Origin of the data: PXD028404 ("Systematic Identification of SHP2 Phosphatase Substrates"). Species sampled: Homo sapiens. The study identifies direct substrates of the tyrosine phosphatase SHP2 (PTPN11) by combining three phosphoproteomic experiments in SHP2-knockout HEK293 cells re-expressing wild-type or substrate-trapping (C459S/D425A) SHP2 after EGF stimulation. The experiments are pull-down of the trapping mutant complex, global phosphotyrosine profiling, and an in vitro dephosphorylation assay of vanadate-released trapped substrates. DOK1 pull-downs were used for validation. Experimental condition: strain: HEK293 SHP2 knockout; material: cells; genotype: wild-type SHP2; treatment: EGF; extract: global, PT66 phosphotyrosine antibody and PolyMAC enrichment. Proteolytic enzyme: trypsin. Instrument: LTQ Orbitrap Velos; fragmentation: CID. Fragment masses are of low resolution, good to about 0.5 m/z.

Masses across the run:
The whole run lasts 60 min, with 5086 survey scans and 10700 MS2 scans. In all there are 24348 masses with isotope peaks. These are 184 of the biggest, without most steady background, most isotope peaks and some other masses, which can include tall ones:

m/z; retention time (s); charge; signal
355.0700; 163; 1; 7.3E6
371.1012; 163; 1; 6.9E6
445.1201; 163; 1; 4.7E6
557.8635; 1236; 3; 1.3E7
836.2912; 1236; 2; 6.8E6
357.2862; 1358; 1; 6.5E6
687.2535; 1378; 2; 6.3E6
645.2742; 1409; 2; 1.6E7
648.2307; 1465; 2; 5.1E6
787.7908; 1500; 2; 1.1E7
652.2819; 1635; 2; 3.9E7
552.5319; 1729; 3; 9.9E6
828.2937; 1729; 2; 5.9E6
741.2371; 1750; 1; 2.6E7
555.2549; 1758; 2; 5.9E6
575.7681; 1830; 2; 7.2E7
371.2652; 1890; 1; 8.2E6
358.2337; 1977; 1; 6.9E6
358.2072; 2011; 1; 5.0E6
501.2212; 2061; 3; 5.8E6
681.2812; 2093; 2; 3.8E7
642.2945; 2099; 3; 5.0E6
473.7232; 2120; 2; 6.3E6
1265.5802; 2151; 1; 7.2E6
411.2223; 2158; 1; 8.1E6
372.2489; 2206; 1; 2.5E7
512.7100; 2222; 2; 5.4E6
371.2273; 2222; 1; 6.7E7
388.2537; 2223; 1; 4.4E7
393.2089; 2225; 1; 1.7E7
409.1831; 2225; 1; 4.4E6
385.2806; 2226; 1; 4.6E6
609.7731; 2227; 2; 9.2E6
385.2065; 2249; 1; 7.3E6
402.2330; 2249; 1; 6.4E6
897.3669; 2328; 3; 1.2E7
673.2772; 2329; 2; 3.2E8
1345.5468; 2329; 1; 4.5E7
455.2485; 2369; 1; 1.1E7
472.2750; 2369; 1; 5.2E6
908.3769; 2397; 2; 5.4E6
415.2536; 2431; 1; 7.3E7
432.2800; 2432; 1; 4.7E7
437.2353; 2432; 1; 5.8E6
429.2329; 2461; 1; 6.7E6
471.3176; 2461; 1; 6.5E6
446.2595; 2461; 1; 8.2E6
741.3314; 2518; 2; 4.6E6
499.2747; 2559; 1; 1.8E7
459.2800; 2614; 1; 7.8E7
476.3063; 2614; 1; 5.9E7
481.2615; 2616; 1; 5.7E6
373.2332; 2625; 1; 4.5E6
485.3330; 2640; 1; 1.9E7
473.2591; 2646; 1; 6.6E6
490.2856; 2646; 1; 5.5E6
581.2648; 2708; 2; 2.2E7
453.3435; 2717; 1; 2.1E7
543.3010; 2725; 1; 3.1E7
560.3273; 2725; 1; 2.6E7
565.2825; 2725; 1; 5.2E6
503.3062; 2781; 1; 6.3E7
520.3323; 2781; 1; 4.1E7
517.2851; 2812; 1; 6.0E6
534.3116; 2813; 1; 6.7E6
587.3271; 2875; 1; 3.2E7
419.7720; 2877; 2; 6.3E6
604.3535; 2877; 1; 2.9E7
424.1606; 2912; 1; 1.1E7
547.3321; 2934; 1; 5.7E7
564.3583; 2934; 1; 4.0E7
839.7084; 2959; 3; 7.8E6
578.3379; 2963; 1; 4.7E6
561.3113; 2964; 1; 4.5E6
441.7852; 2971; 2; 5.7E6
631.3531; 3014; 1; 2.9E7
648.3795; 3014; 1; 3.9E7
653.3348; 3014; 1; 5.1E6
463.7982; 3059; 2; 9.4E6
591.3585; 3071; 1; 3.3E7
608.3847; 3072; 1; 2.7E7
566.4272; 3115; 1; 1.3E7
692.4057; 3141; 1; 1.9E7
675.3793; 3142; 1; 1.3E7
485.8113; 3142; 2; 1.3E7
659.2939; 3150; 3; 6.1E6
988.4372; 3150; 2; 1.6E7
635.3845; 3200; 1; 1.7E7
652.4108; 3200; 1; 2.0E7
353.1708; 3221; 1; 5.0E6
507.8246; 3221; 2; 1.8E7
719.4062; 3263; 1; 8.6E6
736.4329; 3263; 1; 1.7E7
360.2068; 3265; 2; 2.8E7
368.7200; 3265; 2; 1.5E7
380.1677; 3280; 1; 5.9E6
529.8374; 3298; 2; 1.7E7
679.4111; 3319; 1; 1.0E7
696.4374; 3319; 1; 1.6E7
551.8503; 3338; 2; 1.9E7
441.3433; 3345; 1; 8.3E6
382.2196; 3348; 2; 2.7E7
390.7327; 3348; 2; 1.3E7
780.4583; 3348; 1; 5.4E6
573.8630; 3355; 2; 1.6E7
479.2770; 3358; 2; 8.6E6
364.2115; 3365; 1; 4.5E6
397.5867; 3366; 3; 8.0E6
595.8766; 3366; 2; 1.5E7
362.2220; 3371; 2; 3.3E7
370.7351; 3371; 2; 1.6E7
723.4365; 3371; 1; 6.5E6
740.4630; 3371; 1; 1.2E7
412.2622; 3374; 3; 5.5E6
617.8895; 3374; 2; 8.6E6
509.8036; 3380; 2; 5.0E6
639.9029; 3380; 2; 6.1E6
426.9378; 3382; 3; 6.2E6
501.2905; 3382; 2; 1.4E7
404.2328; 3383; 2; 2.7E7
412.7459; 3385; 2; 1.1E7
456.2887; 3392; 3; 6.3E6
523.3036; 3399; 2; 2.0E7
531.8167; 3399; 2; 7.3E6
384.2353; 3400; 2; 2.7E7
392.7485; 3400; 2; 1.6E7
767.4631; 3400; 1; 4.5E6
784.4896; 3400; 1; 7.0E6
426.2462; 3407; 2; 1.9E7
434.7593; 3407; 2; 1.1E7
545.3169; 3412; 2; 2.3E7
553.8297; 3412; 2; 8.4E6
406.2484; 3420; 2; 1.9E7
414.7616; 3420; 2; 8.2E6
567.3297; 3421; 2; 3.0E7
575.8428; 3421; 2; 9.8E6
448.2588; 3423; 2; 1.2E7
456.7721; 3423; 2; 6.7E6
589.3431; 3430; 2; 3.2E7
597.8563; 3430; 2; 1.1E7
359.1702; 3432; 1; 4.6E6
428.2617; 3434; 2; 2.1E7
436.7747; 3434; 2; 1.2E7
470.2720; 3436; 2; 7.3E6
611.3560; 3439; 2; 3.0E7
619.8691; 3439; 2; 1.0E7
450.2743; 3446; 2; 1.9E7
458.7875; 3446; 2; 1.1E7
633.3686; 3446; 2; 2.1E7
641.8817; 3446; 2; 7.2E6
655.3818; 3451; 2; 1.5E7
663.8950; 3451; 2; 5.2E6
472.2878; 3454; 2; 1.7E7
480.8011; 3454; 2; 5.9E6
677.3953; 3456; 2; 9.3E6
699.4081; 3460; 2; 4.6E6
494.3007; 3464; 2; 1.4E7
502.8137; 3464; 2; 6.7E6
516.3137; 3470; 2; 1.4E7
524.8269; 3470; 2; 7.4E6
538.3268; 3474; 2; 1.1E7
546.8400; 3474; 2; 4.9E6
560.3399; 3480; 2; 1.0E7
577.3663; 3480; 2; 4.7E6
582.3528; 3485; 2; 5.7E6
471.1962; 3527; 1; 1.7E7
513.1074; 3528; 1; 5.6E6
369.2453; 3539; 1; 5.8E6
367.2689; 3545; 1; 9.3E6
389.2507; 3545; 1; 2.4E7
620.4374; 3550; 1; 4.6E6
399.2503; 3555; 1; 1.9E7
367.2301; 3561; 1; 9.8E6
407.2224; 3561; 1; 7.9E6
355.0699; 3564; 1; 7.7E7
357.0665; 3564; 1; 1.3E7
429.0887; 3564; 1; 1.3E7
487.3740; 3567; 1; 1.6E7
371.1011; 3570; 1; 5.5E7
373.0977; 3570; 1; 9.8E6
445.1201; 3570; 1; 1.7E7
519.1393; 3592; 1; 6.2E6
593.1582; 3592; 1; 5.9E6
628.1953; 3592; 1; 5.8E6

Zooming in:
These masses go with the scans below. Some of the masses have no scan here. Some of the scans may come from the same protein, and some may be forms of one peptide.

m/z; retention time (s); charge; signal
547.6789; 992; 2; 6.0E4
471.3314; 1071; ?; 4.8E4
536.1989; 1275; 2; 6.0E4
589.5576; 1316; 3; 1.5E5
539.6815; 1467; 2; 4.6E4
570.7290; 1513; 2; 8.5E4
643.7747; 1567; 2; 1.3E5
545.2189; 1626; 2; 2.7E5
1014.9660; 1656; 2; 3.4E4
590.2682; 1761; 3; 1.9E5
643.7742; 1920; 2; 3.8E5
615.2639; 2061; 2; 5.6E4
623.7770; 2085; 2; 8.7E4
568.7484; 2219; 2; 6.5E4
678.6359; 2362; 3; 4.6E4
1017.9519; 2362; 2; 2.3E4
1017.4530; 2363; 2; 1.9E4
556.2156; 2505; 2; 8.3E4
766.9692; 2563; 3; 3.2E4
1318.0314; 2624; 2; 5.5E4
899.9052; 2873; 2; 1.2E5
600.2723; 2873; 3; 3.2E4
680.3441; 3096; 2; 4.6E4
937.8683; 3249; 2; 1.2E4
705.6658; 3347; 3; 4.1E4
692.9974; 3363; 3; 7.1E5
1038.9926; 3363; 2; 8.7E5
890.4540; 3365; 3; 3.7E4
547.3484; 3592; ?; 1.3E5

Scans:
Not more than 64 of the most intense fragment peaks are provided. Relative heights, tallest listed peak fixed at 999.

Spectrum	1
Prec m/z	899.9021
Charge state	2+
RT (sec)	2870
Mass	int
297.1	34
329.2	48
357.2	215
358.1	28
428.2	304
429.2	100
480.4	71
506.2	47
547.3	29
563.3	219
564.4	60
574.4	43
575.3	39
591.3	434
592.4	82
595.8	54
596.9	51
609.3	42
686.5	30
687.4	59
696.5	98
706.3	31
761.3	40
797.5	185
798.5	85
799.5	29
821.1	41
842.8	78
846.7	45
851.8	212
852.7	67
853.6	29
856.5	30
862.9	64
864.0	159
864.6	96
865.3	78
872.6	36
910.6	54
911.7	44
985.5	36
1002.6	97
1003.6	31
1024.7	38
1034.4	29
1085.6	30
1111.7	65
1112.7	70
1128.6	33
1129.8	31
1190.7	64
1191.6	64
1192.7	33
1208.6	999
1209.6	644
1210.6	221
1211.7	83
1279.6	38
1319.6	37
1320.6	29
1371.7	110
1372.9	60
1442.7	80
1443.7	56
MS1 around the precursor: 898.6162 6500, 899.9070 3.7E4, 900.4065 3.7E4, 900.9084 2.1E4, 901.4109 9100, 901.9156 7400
Explained peaks: 480.4 (y4), 609.3 (y5 +E), 696.5 (y6 +S), 797.5 (y7 +T), 910.6 (y8 +I), 1111.7 (y10 +SN), 1208.6 (y11 +P), 1371.7 (y12 +Y), 686.5 (y12 2+), 1442.7 (y13 +A), 357.2 (b2 +IY(+79.97)), 428.2 (b3 +A), 591.3 (b4 +Y), 1002.6 (b8), 1319.6 (b11 +TSE), 985.5 (b8-NH3), 1085.6 (b9-H2O), 329.2 (a2), 563.3 (a4), 358.1 (b2 iso1), 429.2 (b3 iso1), 798.5 (y7 iso1), 1003.6 (b8 iso1), 1209.6 (y11 iso1), 1320.6 (b11 iso1), 1372.9 (y12 iso1), 1443.7 (y13 iso1)
Likeliest peptide: IY(+79.97)AYPSNITSETGFR
Certainty: near certain, 99%

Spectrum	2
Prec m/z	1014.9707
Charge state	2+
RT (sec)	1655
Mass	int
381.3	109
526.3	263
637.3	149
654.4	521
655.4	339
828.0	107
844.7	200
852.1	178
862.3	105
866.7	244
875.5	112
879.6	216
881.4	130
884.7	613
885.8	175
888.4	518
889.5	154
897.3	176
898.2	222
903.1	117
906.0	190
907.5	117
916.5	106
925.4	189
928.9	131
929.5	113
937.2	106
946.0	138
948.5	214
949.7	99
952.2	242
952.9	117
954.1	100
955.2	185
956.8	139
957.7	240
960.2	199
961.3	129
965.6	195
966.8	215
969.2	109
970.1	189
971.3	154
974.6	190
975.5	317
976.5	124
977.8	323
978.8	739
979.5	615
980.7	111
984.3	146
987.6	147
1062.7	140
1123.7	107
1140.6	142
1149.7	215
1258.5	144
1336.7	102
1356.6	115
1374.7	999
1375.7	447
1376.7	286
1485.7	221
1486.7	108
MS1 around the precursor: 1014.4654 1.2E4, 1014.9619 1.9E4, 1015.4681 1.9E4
Explained peaks: 888.4 (y8), 975.5 (y9 +S), 1062.7 (y10 +S), 1149.7 (y11 +S), 1374.7 (y13 +PQ), 884.7 (y16 2+ +HQQ), 526.3 (b4), 654.4 (b5 +Q), 879.6 (b7 +PQ), 1140.6 (b10 +SSS), 1336.7 (b12 +PV), 1356.6 (y13-H2O), 1485.7 (y14-NH3), 637.3 (b5-NH3), 948.5 (b8-H2O), 889.5 (y8 iso1), 949.7 (b8-H2O iso1), 976.5 (y9 iso1), 1375.7 (y13 iso1), 1486.7 (y14-NH3 iso1)
Likeliest peptide: FIHQQPQSSSPVY(+79.97)GSSAK picked at isotope +1
Certainty: near certain, 98%

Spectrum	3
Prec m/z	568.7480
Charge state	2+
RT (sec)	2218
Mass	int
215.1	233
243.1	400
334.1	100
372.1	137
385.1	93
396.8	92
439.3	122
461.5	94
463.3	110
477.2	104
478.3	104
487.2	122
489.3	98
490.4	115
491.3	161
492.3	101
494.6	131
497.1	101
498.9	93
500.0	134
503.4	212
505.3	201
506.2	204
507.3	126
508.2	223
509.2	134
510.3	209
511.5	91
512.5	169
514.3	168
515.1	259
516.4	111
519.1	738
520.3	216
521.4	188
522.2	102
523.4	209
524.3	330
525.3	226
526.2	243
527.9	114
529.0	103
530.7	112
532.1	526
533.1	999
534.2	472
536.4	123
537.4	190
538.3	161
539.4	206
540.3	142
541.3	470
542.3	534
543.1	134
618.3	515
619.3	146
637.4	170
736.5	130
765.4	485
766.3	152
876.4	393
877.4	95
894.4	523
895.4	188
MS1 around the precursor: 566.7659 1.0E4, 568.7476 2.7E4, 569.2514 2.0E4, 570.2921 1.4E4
Explained peaks: 765.4 (y5), 894.4 (y6 +E), 243.1 (b2 +IE), 372.1 (b3 +E), 215.1 (a2), 519.1 (y3 or b4), 618.3 (y4 or b5), 766.3 (y5 iso1), 895.4 (y6 iso1)
Likeliest peptide: IEEFVY(+79.97)EK
Certainty: near certain, 99%

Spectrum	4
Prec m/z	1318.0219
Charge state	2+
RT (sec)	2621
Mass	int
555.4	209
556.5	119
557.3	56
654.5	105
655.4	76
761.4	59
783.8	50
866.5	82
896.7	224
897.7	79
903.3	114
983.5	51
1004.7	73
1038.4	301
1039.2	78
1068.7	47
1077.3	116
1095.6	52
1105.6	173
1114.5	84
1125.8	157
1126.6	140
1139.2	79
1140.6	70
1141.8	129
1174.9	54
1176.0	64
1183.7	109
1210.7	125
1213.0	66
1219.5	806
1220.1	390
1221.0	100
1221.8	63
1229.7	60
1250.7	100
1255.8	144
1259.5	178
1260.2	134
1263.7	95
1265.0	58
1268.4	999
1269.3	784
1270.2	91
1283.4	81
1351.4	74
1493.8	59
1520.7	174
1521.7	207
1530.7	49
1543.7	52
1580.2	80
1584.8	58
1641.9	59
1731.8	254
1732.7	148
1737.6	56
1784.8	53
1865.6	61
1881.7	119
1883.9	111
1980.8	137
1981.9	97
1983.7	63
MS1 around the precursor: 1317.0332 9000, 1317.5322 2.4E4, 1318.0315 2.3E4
Explained peaks: 761.4 (y7), 1004.7 (y8 +Y[+79.9663]), 1105.6 (y9 +T), 1263.7 (y11 +SA), 1521.7 (y13 +PC[+58.0055]), 1038.4 (y18 2+), 903.3 (b8), 1114.5 (b10 +PN), 1530.7 (b14)
Likeliest peptide: EDISDPMDPNPC[+58.0055]SATY[+79.9663]SNLGQSR
Certainty: likely, 65%
Close rivals: EDISDPMDPNPC[+58.0055]SATYSNLGQS[+79.9663]R (long shot, 10%); EDISDPMDPNPC[+58.0055]SATYS[+79.9663]NLGQSR (long shot, 5%); anything else (long shot, 20%)
Positional isomers that this scan does not fully resolve.

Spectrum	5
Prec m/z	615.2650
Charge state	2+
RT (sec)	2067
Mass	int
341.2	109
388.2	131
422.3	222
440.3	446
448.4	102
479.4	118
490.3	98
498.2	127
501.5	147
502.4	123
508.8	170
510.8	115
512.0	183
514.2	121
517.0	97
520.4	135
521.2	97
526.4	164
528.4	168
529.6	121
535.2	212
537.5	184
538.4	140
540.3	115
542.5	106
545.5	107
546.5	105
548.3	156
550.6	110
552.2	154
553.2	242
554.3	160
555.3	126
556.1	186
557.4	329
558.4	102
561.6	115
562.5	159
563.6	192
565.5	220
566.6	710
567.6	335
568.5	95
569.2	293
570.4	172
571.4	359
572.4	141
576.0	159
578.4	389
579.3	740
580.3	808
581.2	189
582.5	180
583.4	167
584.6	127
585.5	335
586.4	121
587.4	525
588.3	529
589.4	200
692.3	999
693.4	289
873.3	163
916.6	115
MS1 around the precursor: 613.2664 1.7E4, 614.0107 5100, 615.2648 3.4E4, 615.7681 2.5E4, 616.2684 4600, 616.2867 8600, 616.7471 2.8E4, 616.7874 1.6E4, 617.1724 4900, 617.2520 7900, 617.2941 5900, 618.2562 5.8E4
Explained peaks: 498.2 (y4), 692.3 (y6 +PP), 873.3 (y7 +T(+79.97)), 440.3 (b5-H3PO4), 537.5 (y9 2+ or b6-H3PO4), 566.6 (precursor-H3PO4 2+), 693.4 (y6 iso1)
Likeliest peptide: VGSLT(+79.97)PPSS(+79.97)PK
Certainty: long shot, 30%
Close rivals: VGS(+79.97)LTPPSS(+79.97)PK (long shot, 10%); VGSLT(+79.97)PPS(+79.97)SPK (long shot, 5%); anything else (toss-up, 55%)
Positional isomers that this scan does not fully resolve.

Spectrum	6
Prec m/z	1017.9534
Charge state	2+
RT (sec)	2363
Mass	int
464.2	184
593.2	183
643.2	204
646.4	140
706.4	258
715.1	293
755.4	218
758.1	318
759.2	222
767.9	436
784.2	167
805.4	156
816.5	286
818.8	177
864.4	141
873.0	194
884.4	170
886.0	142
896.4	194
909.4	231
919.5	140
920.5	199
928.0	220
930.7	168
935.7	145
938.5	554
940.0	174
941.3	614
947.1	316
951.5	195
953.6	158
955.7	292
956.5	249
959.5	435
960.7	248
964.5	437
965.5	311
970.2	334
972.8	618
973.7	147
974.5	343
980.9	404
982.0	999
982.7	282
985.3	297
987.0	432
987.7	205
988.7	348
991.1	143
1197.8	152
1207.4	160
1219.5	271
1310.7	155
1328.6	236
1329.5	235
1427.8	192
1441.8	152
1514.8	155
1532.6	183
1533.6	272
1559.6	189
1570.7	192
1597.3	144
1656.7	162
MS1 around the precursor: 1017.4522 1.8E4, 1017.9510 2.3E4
Explained peaks: 464.2 (y4), 593.2 (y5 +E), 706.4 (y6 +I), 964.5 (y8 +EE), 1207.4 (y9 +Y(+79.97)), 1532.6 (y12 +SHT), 873.0 (y14 2+ +VI), 1328.6 (b11), 1570.7 (b13 +IE), 965.5 (y8 iso1), 1329.5 (b11 iso1)
Likeliest peptide: TTSVISHTY(+79.97)EEIETESK picked at isotope +1
Certainty: likely, 70%
Close rivals: anything else (long shot, 30%)

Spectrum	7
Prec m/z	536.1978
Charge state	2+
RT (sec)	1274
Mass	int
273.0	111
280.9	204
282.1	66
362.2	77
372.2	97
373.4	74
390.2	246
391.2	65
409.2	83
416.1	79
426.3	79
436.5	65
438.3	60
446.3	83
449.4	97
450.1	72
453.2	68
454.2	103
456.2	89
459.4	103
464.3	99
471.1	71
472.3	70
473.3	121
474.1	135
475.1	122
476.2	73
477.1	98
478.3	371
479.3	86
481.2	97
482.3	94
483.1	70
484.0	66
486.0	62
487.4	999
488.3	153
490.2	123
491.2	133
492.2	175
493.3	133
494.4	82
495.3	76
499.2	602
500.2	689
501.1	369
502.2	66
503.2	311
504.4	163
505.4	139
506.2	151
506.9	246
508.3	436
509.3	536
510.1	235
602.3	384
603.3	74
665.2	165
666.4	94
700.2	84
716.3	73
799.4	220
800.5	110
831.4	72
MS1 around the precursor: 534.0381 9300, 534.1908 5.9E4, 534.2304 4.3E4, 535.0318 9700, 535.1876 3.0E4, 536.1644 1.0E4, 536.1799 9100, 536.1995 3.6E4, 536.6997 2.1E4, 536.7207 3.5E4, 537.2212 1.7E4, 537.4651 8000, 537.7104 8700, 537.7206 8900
Explained peaks: 273.0 (y2 +S(+79.97)S), 372.2 (y3 +V), 500.2 (y5 +GA), 700.2 (b7), 799.4 (b8 +V), 487.4 (precursor-H3PO4 2+), 800.5 (b8 iso1)
Likeliest peptide: SPEEEGAVS(+79.97)S
Certainty: likely, 80%
Close rivals: anything else (long shot, 20%)

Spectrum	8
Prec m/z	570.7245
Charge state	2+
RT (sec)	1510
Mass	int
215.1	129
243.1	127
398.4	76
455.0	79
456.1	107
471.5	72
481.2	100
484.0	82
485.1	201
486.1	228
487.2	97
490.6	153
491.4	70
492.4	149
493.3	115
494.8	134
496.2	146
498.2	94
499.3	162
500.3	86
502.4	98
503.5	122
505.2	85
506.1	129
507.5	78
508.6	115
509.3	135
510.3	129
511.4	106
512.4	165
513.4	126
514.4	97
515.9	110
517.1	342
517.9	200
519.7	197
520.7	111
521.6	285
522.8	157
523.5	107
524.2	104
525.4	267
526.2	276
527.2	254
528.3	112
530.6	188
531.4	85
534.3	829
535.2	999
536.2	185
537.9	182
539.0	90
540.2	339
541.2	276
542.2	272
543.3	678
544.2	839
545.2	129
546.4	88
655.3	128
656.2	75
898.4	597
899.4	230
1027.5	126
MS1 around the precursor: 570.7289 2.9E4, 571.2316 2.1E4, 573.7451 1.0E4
Explained peaks: none made
Likeliest peptide: no confident match

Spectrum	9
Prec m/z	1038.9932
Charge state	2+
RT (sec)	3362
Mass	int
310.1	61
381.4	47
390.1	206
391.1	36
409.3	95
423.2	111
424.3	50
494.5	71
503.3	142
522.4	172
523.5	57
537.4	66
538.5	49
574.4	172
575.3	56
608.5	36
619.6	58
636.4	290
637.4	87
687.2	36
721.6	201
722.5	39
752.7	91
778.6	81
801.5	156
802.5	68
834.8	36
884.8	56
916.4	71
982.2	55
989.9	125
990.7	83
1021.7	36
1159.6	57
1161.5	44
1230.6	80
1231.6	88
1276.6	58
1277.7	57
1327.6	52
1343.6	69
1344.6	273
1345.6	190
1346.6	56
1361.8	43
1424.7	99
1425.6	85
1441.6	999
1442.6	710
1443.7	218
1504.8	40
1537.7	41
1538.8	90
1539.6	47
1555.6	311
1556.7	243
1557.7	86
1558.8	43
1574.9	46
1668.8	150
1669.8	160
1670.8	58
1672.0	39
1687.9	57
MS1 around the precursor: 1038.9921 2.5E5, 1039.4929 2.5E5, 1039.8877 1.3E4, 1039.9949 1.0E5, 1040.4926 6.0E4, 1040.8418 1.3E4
Explained peaks: 390.1 (y2 +Y(+79.97)K), 503.3 (y3 +I), 574.4 (y4 +A), 801.5 (y6 +NL), 916.4 (y7 +D), 1159.6 (y8 +Y(+79.97)), 1230.6 (y9 +A), 1344.6 (y10 +N), 1441.6 (y11 +P), 721.6 (y11 2+), 1555.6 (y12 +N), 778.6 (y12 2+), 1668.8 (y13 +I), 989.9 (y16 2+ +PIV), 310.1 (b3 +VPI), 409.3 (b4 +V), 522.4 (b5 +I), 636.4 (b6 +N), 1161.5 (b10), 1276.6 (b11 +D), 1574.9 (b14 +NLA), 1687.9 (b15 +I), 1327.6 (y10-NH3), 1424.7 (y11-NH3), 1537.7 (y12-H2O), 619.6 (b6-NH3), 381.4 (a4), 494.5 (a5), 608.5 (a6), 391.1 (y2 iso1), 523.5 (b5 iso1), 575.3 (y4 iso1), 637.4 (b6 iso1), 802.5 (y6 iso1), 1277.7 (b11 iso1), 1345.6 (y10 iso1), 1425.6 (y11-NH3 iso1), 1442.6 (y11 iso1), 1556.7 (y12 iso1), 1669.8 (y13 iso1)
Likeliest peptide: VPIVINPNAY(+79.97)DNLAIY(+79.97)K
Certainty: near certain, 99%

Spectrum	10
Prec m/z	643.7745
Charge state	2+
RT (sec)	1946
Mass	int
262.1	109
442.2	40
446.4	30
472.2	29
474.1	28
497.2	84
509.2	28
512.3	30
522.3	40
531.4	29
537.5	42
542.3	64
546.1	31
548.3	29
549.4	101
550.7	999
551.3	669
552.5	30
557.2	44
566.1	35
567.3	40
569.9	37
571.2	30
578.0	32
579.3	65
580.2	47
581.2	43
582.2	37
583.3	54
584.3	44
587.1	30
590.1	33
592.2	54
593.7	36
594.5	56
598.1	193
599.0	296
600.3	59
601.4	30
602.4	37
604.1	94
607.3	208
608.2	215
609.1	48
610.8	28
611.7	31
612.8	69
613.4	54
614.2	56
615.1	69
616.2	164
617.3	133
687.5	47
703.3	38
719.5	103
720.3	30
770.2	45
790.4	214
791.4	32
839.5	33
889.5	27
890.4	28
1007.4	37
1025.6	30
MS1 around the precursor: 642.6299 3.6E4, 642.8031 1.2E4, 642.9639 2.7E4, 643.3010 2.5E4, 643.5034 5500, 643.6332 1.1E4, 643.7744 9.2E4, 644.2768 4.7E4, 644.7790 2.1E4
Explained peaks: none made
Likeliest peptide: no confident match

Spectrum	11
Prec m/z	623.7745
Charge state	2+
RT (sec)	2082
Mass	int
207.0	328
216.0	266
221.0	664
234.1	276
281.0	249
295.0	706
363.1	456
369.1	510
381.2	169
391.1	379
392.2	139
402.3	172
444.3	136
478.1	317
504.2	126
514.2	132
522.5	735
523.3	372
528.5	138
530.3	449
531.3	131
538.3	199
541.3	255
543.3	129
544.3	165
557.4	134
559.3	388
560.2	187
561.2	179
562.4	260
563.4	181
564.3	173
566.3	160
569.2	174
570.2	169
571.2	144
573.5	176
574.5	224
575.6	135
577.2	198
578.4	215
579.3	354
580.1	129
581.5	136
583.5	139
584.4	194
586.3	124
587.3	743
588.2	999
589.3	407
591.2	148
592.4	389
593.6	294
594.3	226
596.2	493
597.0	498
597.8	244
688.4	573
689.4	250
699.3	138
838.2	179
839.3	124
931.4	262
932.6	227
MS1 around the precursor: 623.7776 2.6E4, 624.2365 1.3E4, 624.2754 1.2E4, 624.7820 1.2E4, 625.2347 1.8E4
Explained peaks: 402.3 (y3 +NLR), 530.3 (y5 +GA), 688.4 (y7 +AS), 931.4 (y8 +Y(+79.97)), 566.3 (y10 2+ +SL), 559.3 (b4), 699.3 (b6-H2O), 560.2 (b4 iso1), 689.4 (y7 iso1)
Likeliest peptide: DSLY(+79.97)ASGANLR
Certainty: near certain, 98%

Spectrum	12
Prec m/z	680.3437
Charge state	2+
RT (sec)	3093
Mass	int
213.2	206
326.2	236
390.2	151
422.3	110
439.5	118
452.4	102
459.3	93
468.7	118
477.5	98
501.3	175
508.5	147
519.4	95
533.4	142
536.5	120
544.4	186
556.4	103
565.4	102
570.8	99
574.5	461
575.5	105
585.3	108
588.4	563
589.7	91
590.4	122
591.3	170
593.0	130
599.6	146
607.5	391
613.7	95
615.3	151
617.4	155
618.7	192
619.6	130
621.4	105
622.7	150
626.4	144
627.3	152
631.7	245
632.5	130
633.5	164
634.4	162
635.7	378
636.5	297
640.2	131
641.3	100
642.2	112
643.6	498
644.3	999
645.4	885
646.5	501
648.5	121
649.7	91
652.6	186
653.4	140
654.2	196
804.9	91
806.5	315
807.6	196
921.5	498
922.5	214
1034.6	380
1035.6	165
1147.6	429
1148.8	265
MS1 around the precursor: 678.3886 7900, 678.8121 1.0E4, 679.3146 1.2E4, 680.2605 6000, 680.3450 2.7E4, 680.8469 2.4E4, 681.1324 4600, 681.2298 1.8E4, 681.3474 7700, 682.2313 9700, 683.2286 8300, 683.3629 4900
Explained peaks: 390.2 (y2 +Y(+79.97)K), 519.4 (y3 +E), 806.5 (y6 +SSL), 921.5 (y7 +D), 1034.6 (y8 +L), 1147.6 (y9 +L), 574.5 (y9 2+), 213.2 (b2 +IV), 326.2 (b3 +L), 439.5 (b4 +L), 501.3 (y3-H2O), 536.5 (b5-H2O), 807.6 (y6 iso1), 922.5 (y7 iso1), 1035.6 (y8 iso1), 1148.8 (y9 iso1)
Likeliest peptide: IVLLDSSLEY(+79.97)K
Certainty: near certain, 98%

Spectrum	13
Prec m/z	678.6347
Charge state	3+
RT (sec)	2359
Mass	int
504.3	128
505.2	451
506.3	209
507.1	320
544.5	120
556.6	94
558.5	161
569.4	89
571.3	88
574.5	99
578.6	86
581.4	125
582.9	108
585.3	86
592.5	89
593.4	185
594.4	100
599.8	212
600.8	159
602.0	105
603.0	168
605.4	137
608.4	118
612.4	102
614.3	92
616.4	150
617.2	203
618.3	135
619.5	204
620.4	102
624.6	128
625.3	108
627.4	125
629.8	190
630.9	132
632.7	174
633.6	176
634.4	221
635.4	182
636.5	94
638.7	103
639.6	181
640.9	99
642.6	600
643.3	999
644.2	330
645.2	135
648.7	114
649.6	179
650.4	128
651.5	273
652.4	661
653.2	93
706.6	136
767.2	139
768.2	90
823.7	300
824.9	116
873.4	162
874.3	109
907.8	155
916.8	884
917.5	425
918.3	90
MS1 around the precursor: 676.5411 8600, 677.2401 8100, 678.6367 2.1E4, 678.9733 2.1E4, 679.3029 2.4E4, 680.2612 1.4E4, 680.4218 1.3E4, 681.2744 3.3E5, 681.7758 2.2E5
Explained peaks: 823.7 (y13 2+), 916.8 (y15 2+ +SV)
Likeliest peptide: TTSVISHTY(+79.97)EEIETESK
Certainty: very likely, 85%
Close rivals: anything else (long shot, 15%)

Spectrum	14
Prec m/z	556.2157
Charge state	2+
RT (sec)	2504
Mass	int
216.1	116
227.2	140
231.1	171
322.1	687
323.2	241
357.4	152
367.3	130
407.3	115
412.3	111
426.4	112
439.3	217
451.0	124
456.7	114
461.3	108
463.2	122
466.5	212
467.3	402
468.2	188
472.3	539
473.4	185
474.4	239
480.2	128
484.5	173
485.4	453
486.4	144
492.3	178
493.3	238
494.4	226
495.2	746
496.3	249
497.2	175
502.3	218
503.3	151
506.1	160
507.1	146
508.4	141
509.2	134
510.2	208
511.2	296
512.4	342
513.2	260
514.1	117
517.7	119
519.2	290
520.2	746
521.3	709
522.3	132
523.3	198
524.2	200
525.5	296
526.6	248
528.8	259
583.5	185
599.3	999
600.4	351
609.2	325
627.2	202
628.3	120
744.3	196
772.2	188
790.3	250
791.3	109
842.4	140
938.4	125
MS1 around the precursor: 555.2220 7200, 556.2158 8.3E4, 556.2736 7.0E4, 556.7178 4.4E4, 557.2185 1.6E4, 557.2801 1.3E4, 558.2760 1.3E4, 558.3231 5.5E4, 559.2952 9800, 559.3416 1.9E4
Explained peaks: 322.1 (y2 +FR), 485.4 (y3 +Y), 599.3 (y5 +GG), 842.4 (y6 +Y(+79.97)), 472.3 (y7 2+ +T), 627.2 (b6), 790.3 (b7 +Y), 467.3 (y3-H2O), 495.2 (b4-H2O), 609.2 (b6-H2O), 486.4 (y3 iso1), 496.3 (b4-H2O iso1), 600.4 (y5 iso1), 791.3 (b7 iso1)
Likeliest peptide: (-17.03)-QGTY(+79.97)GGYFR
Certainty: near certain, 99%

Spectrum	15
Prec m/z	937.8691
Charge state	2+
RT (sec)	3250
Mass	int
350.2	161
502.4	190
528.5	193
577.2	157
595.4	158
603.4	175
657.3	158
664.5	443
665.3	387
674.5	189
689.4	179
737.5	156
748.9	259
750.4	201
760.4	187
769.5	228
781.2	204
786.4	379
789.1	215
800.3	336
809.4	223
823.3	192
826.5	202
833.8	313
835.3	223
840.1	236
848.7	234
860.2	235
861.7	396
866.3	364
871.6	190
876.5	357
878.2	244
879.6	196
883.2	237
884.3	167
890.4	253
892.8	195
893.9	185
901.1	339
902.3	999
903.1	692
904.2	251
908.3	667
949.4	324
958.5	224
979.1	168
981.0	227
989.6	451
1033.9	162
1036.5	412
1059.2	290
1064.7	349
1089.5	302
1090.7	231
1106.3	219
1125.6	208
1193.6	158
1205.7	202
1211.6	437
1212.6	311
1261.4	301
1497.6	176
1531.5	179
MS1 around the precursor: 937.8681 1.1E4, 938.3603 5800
Explained peaks: 577.2 (y4), 664.5 (y5 +S), 1089.5 (y8 +YDF), 786.4 (b7), 949.4 (b8 +Y), 1064.7 (b9 +D), 1211.6 (b10 +F), 1193.6 (b10-H2O), 1212.6 (b10 iso1)
Likeliest peptide: IIEEDDAYDFSTDY(+79.97)V
Certainty: likely, 70%
Close rivals: IIEEDDAYDFST(+79.97)DYV (long shot, 15%); IIEEDDAYDFS(+79.97)TDYV (long shot, 5%)
Positional isomers that this scan does not fully resolve.

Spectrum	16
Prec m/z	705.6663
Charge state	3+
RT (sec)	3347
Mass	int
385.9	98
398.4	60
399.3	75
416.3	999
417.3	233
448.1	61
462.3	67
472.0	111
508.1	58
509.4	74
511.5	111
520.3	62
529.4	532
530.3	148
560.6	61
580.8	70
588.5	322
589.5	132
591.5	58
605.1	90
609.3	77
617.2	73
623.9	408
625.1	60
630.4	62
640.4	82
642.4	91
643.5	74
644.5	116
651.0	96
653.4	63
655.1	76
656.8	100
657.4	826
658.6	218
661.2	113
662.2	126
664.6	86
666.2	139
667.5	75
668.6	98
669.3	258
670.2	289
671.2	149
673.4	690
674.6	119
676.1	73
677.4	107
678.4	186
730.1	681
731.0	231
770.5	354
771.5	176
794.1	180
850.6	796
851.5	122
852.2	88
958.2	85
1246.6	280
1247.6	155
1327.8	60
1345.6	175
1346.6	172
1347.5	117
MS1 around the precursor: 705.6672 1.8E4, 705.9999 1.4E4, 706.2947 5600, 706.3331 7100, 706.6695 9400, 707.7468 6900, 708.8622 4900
Explained peaks: 416.3 (y4), 529.4 (y5 +I), 657.4 (y6 +Q), 770.5 (y7 +I), 385.9 (y7 2+), 958.2 (y17 2+), 520.3 (b5), 617.2 (b6 +P), 588.5 (b10 2+), 1246.6 (b11 +A), 623.9 (b11 2+), 1345.6 (b12 +V), 673.4 (b12 2+), 730.1 (b13 2+ +I), 794.1 (b14 2+ +Q), 850.6 (b15 2+ +I), 398.4 (y4-H2O), 399.3 (y4-NH3), 417.3 (y4 iso1), 530.3 (y5 iso1), 658.6 (y6 iso1), 771.5 (y7 iso1), 1247.6 (b11 iso1), 1346.6 (b12 iso1)
Likeliest peptide: SIGM(+15.99)DPSDIY(+79.97)AVIQIPGSR
Certainty: toss-up, 50%
Close rivals: SIGM(+15.99)DPS(+79.97)DIYAVIQIPGSR (long shot, 35%); S(+79.97)IGM(+15.99)DPSDIYAVIQIPGSR (long shot, 5%)
Positional isomers that this scan does not fully resolve.

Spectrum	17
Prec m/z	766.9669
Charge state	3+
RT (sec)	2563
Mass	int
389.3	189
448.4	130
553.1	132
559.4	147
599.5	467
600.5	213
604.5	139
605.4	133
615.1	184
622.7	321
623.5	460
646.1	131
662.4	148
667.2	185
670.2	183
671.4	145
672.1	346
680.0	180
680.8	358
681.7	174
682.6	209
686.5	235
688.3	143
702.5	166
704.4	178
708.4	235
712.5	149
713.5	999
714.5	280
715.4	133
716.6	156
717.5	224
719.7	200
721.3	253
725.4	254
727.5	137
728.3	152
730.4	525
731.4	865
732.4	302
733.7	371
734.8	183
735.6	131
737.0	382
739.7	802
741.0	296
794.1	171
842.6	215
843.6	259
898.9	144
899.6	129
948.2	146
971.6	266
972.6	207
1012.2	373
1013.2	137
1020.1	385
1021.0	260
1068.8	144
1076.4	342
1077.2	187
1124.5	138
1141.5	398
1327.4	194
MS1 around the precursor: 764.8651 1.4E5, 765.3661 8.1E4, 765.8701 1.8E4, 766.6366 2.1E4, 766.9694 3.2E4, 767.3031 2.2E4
Explained peaks: 389.3 (y3 +EIK), 599.5 (y5 +PL), 713.5 (y6 +N), 842.6 (y7 +E), 971.6 (y8 +E), 708.4 (y12 2+), 1012.2 (b9), 1141.5 (b10 +E), 1327.4 (b12 +GE), 898.9 (b16 2+), 1020.1 (b18 2+ +LE), 1076.4 (b19 2+ +I), 680.0 (b13-H3PO4 2+), 600.5 (y5 iso1), 714.5 (y6 iso1), 972.6 (y8 iso1), 1013.2 (b9 iso1)
Likeliest peptide: NGGEDT(+79.97)DNEEGEEENPLEIK picked at isotope +1
Certainty: likely, 70%
Close rivals: N(+0.98)GGEDT(+79.97)DNEEGEEENPLEIK (long shot, 15%); anything else (long shot, 15%)
The 1 Da shift has two readings: isotope or deamidation.

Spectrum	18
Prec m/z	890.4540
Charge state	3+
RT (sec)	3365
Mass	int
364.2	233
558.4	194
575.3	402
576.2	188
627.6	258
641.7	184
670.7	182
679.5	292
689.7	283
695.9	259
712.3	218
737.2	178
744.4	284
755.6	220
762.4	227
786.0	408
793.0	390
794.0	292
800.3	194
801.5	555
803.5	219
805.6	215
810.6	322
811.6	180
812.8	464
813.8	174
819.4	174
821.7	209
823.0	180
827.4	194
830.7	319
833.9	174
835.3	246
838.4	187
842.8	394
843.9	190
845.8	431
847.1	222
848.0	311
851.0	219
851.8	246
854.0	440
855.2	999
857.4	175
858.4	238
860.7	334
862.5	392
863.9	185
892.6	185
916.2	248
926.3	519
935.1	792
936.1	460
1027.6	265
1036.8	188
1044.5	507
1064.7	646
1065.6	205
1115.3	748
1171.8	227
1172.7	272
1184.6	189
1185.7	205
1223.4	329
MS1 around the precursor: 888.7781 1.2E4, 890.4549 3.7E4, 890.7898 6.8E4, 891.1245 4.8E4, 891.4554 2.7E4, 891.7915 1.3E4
Explained peaks: 575.3 (y5), 801.5 (y7 +LL), 1044.5 (y8 +Y(+79.97)), 1172.7 (y9 +Q), 679.5 (y11 2+ +NA), 800.3 (y13 2+ +IQ), 863.9 (y14 2+ +Q), 1064.7 (y18 2+), 1115.3 (y19 2+ +T), 1171.8 (y20 2+ +I), 1184.6 (b11), 935.1 (b16 2+), 576.2 (y5 iso1)
Likeliest peptide: IITITGTQDQIQNAQY(+79.97)LLQNSVK
Certainty: near certain, 99%

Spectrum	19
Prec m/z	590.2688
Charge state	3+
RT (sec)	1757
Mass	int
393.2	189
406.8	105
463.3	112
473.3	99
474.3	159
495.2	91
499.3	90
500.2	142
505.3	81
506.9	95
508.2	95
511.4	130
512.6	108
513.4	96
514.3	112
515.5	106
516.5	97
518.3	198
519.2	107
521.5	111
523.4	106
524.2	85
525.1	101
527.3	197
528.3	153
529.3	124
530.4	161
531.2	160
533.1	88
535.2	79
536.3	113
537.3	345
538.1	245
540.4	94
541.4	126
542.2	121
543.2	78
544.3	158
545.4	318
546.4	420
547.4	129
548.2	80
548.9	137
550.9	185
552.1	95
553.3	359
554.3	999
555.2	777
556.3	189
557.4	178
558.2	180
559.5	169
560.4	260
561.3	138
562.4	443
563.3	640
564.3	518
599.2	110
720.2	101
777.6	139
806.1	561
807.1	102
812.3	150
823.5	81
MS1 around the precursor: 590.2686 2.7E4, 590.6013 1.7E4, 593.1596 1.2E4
Explained peaks: 474.3 (y4), 463.3 (y8 2+), 563.3 (y10 2+ +TV), 777.6 (y13 2+ +NY(+79.97)A), 806.1 (y14 2+ +G), 812.3 (y7 or b15 2+)
Likeliest peptide: ASGNY(+79.97)ATVISHNPETK
Certainty: likely, 70%
Close rivals: ASGNYAT(+79.97)VISHNPETK (long shot, 25%)
Positional isomers that this scan does not fully resolve.

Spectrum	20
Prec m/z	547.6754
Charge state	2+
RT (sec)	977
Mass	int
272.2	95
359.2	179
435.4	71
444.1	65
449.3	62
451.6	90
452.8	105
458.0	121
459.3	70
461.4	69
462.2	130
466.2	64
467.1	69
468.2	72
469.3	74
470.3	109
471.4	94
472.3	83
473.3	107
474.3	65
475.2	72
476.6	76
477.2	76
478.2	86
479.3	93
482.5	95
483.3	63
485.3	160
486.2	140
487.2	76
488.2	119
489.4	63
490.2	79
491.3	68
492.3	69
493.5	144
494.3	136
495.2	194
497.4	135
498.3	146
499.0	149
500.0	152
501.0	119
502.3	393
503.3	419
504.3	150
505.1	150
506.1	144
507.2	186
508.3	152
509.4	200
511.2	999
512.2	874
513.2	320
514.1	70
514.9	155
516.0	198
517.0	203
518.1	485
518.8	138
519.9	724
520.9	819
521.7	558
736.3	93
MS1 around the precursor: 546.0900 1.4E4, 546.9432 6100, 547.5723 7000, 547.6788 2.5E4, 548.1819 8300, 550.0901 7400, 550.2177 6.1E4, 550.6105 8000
Explained peaks: 272.2 (y2 +PR), 490.2 (y7 2+), 359.2 (y3 or b2), 736.3 (y6 or b5)
Likeliest peptide: DY(+79.97)DDM(+15.99)SPR
Certainty: very likely, 85%
Close rivals: anything else (long shot, 15%)

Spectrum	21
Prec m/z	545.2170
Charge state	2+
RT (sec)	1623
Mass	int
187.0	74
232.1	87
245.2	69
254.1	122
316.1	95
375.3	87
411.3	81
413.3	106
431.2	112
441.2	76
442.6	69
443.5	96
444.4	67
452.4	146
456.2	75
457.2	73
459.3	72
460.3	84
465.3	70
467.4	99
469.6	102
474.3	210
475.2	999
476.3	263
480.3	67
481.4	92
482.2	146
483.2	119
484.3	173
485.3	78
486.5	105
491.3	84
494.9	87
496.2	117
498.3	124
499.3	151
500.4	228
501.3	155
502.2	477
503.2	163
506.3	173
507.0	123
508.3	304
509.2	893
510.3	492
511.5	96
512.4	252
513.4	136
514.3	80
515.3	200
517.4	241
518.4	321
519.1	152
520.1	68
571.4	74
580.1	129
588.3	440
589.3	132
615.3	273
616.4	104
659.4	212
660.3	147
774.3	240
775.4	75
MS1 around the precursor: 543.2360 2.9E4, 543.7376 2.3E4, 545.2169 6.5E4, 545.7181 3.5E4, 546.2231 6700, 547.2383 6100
Explained peaks: 232.1 (y2 +GR), 475.2 (y3 +Y(+79.97)), 588.3 (y4 +I), 659.4 (y5 +A), 774.3 (y6 +D), 452.4 (y7 2+ +E), 187.0 (b2 +DA), 316.1 (b3 +E), 431.2 (b4 +D), 502.2 (b5 +A), 615.3 (b6 +I), 571.4 (y4-NH3), 484.3 (b5-H2O), 476.3 (y3 iso1), 503.2 (b5 iso1), 589.3 (y4 iso1), 616.4 (b6 iso1), 775.4 (y6 iso1)
Likeliest peptide: DAEDAIY(+79.97)GR
Certainty: near certain, 99%

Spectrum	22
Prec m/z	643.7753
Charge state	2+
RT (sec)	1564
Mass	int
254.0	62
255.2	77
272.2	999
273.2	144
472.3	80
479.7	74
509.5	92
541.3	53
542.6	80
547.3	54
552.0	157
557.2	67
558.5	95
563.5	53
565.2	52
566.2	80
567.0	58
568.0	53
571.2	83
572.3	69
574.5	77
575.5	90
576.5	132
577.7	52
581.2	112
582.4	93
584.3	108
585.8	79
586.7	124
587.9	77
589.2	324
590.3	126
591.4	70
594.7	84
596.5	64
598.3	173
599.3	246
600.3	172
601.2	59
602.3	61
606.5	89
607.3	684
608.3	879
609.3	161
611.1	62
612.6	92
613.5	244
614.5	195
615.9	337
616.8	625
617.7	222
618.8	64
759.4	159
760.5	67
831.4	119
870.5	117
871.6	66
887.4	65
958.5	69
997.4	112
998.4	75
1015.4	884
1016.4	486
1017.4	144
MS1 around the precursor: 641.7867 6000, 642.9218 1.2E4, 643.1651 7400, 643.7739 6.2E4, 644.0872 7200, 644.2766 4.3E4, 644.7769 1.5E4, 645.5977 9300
Explained peaks: 272.2 (y2 +PR), 759.4 (y5 +Y(+79.97)ED), 887.4 (y6 +Q), 958.5 (y7 +A), 479.7 (y7 2+), 552.0 (y9 2+ +GS), 608.3 (y10 2+ +L), 1015.4 (b9), 255.2 (y2-NH3), 997.4 (b9-H2O), 760.5 (y5 iso1), 1016.4 (b9 iso1)
Likeliest peptide: ALGSAQY(+79.97)EDPR
Certainty: near certain, 99%

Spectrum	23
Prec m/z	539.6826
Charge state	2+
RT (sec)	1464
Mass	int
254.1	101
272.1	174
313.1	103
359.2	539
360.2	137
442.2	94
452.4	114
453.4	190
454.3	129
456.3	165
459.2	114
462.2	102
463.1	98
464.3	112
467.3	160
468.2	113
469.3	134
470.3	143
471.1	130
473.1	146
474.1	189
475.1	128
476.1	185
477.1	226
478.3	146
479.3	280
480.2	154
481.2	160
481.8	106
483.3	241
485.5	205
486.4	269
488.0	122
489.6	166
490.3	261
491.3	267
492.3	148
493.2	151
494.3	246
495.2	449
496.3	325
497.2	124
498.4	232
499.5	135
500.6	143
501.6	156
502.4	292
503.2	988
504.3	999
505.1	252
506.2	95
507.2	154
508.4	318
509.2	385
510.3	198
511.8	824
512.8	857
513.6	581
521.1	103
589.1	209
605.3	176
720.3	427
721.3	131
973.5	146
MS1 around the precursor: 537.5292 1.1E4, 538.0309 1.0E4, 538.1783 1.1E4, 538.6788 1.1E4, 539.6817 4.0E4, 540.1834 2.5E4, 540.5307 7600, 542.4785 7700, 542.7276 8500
Explained peaks: 272.1 (y2 +PR), 490.3 (y4 +MS), 605.3 (y5 +D), 720.3 (y6 +D), 474.1 (b3 +DY(+79.97)D), 589.1 (b4 +D), 254.1 (y2-H2O), 359.2 (y3 or b2), 721.3 (y6 iso1)
Likeliest peptide: DY(+79.97)DDMSPR
Certainty: very likely, 90%

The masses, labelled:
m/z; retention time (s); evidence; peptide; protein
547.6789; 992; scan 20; DY(+79.97)DDM(+15.99)SPR; HNRNPK
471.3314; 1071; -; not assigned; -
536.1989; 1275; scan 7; SPEEEGAVS(+79.97)S (uncertain); SRSF2, if the peptide is right
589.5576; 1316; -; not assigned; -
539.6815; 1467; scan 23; DY(+79.97)DDMSPR; HNRNPK
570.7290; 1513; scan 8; not assigned; -
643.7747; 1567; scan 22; ALGSAQY(+79.97)EDPR; DIDO1
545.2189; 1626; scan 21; DAEDAIY(+79.97)GR; SRSF9
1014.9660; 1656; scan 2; FIHQQPQSSSPVY(+79.97)GSSAK picked at isotope +1; PXN
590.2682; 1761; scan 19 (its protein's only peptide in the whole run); ASGNY(+79.97)ATVISHNPETK (site uncertain); RPL8 (rests on one peptide)
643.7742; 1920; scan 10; not assigned; -
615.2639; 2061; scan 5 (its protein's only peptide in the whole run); VGSLT(+79.97)PPSS(+79.97)PK (only a guess); AAK1, if the peptide is right (rests on one peptide)
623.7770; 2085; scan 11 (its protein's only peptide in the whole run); DSLY(+79.97)ASGANLR; ADGRL1 (rests on one peptide)
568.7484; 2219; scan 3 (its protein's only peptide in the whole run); IEEFVY(+79.97)EK; SH3GLB1 (rests on one peptide)
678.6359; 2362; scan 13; TTSVISHTY(+79.97)EEIETESK; PEAK1
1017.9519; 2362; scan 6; TTSVISHTY(+79.97)EEIETESK picked at isotope +1 (uncertain); PEAK1, if the peptide is right
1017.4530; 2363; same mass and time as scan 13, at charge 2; TTSVISHTY(+79.97)EEIETESK; PEAK1
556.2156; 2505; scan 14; (-17.03)-QGTY(+79.97)GGYFR; EIF3CL (or a close relative)
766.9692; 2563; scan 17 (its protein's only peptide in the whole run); NGGEDT(+79.97)DNEEGEEENPLEIK picked at isotope +1 (uncertain); MDN1 (rests on one peptide)
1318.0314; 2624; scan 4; EDISDPMDPNPC[+58.0055]SATY[+79.9663]SNLGQSR (site uncertain); PEAK1
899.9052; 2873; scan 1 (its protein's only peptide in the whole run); IY(+79.97)AYPSNITSETGFR; TMEM192 (rests on one peptide)
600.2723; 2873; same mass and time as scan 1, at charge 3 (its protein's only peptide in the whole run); IY(+79.97)AYPSNITSETGFR; TMEM192 (rests on one peptide)
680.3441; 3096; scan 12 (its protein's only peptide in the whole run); IVLLDSSLEY(+79.97)K; CCT3 (rests on one peptide)
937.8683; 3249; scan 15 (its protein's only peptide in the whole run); IIEEDDAYDFSTDY(+79.97)V (site uncertain); GNL3 (rests on one peptide)
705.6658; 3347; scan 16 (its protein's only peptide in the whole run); SIGM(+15.99)DPSDIY(+79.97)AVIQIPGSR (site uncertain); ZCCHC3 (rests on one peptide)
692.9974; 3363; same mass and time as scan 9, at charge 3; VPIVINPNAY(+79.97)DNLAIY(+79.97)K; PEAK1
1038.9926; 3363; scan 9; VPIVINPNAY(+79.97)DNLAIY(+79.97)K; PEAK1
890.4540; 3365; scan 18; IITITGTQDQIQNAQY(+79.97)LLQNSVK; HNRNPK
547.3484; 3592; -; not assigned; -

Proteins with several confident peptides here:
- Scans 4, 9 and 13: 3 peptides of Inactive tyrosine-protein kinase PEAK1 (PEAK1, Q9H792). These scans cover residues 626-642, 657-673 and 1092-1114 of its 1746 residues. Scan 6 may belong here too.
- Scans 18, 20 and 23: 2 peptides of Heterogeneous nuclear ribonucleoprotein K (HNRNPK, P61978). These scans cover residues 279-286 and 434-456 of its 463 residues.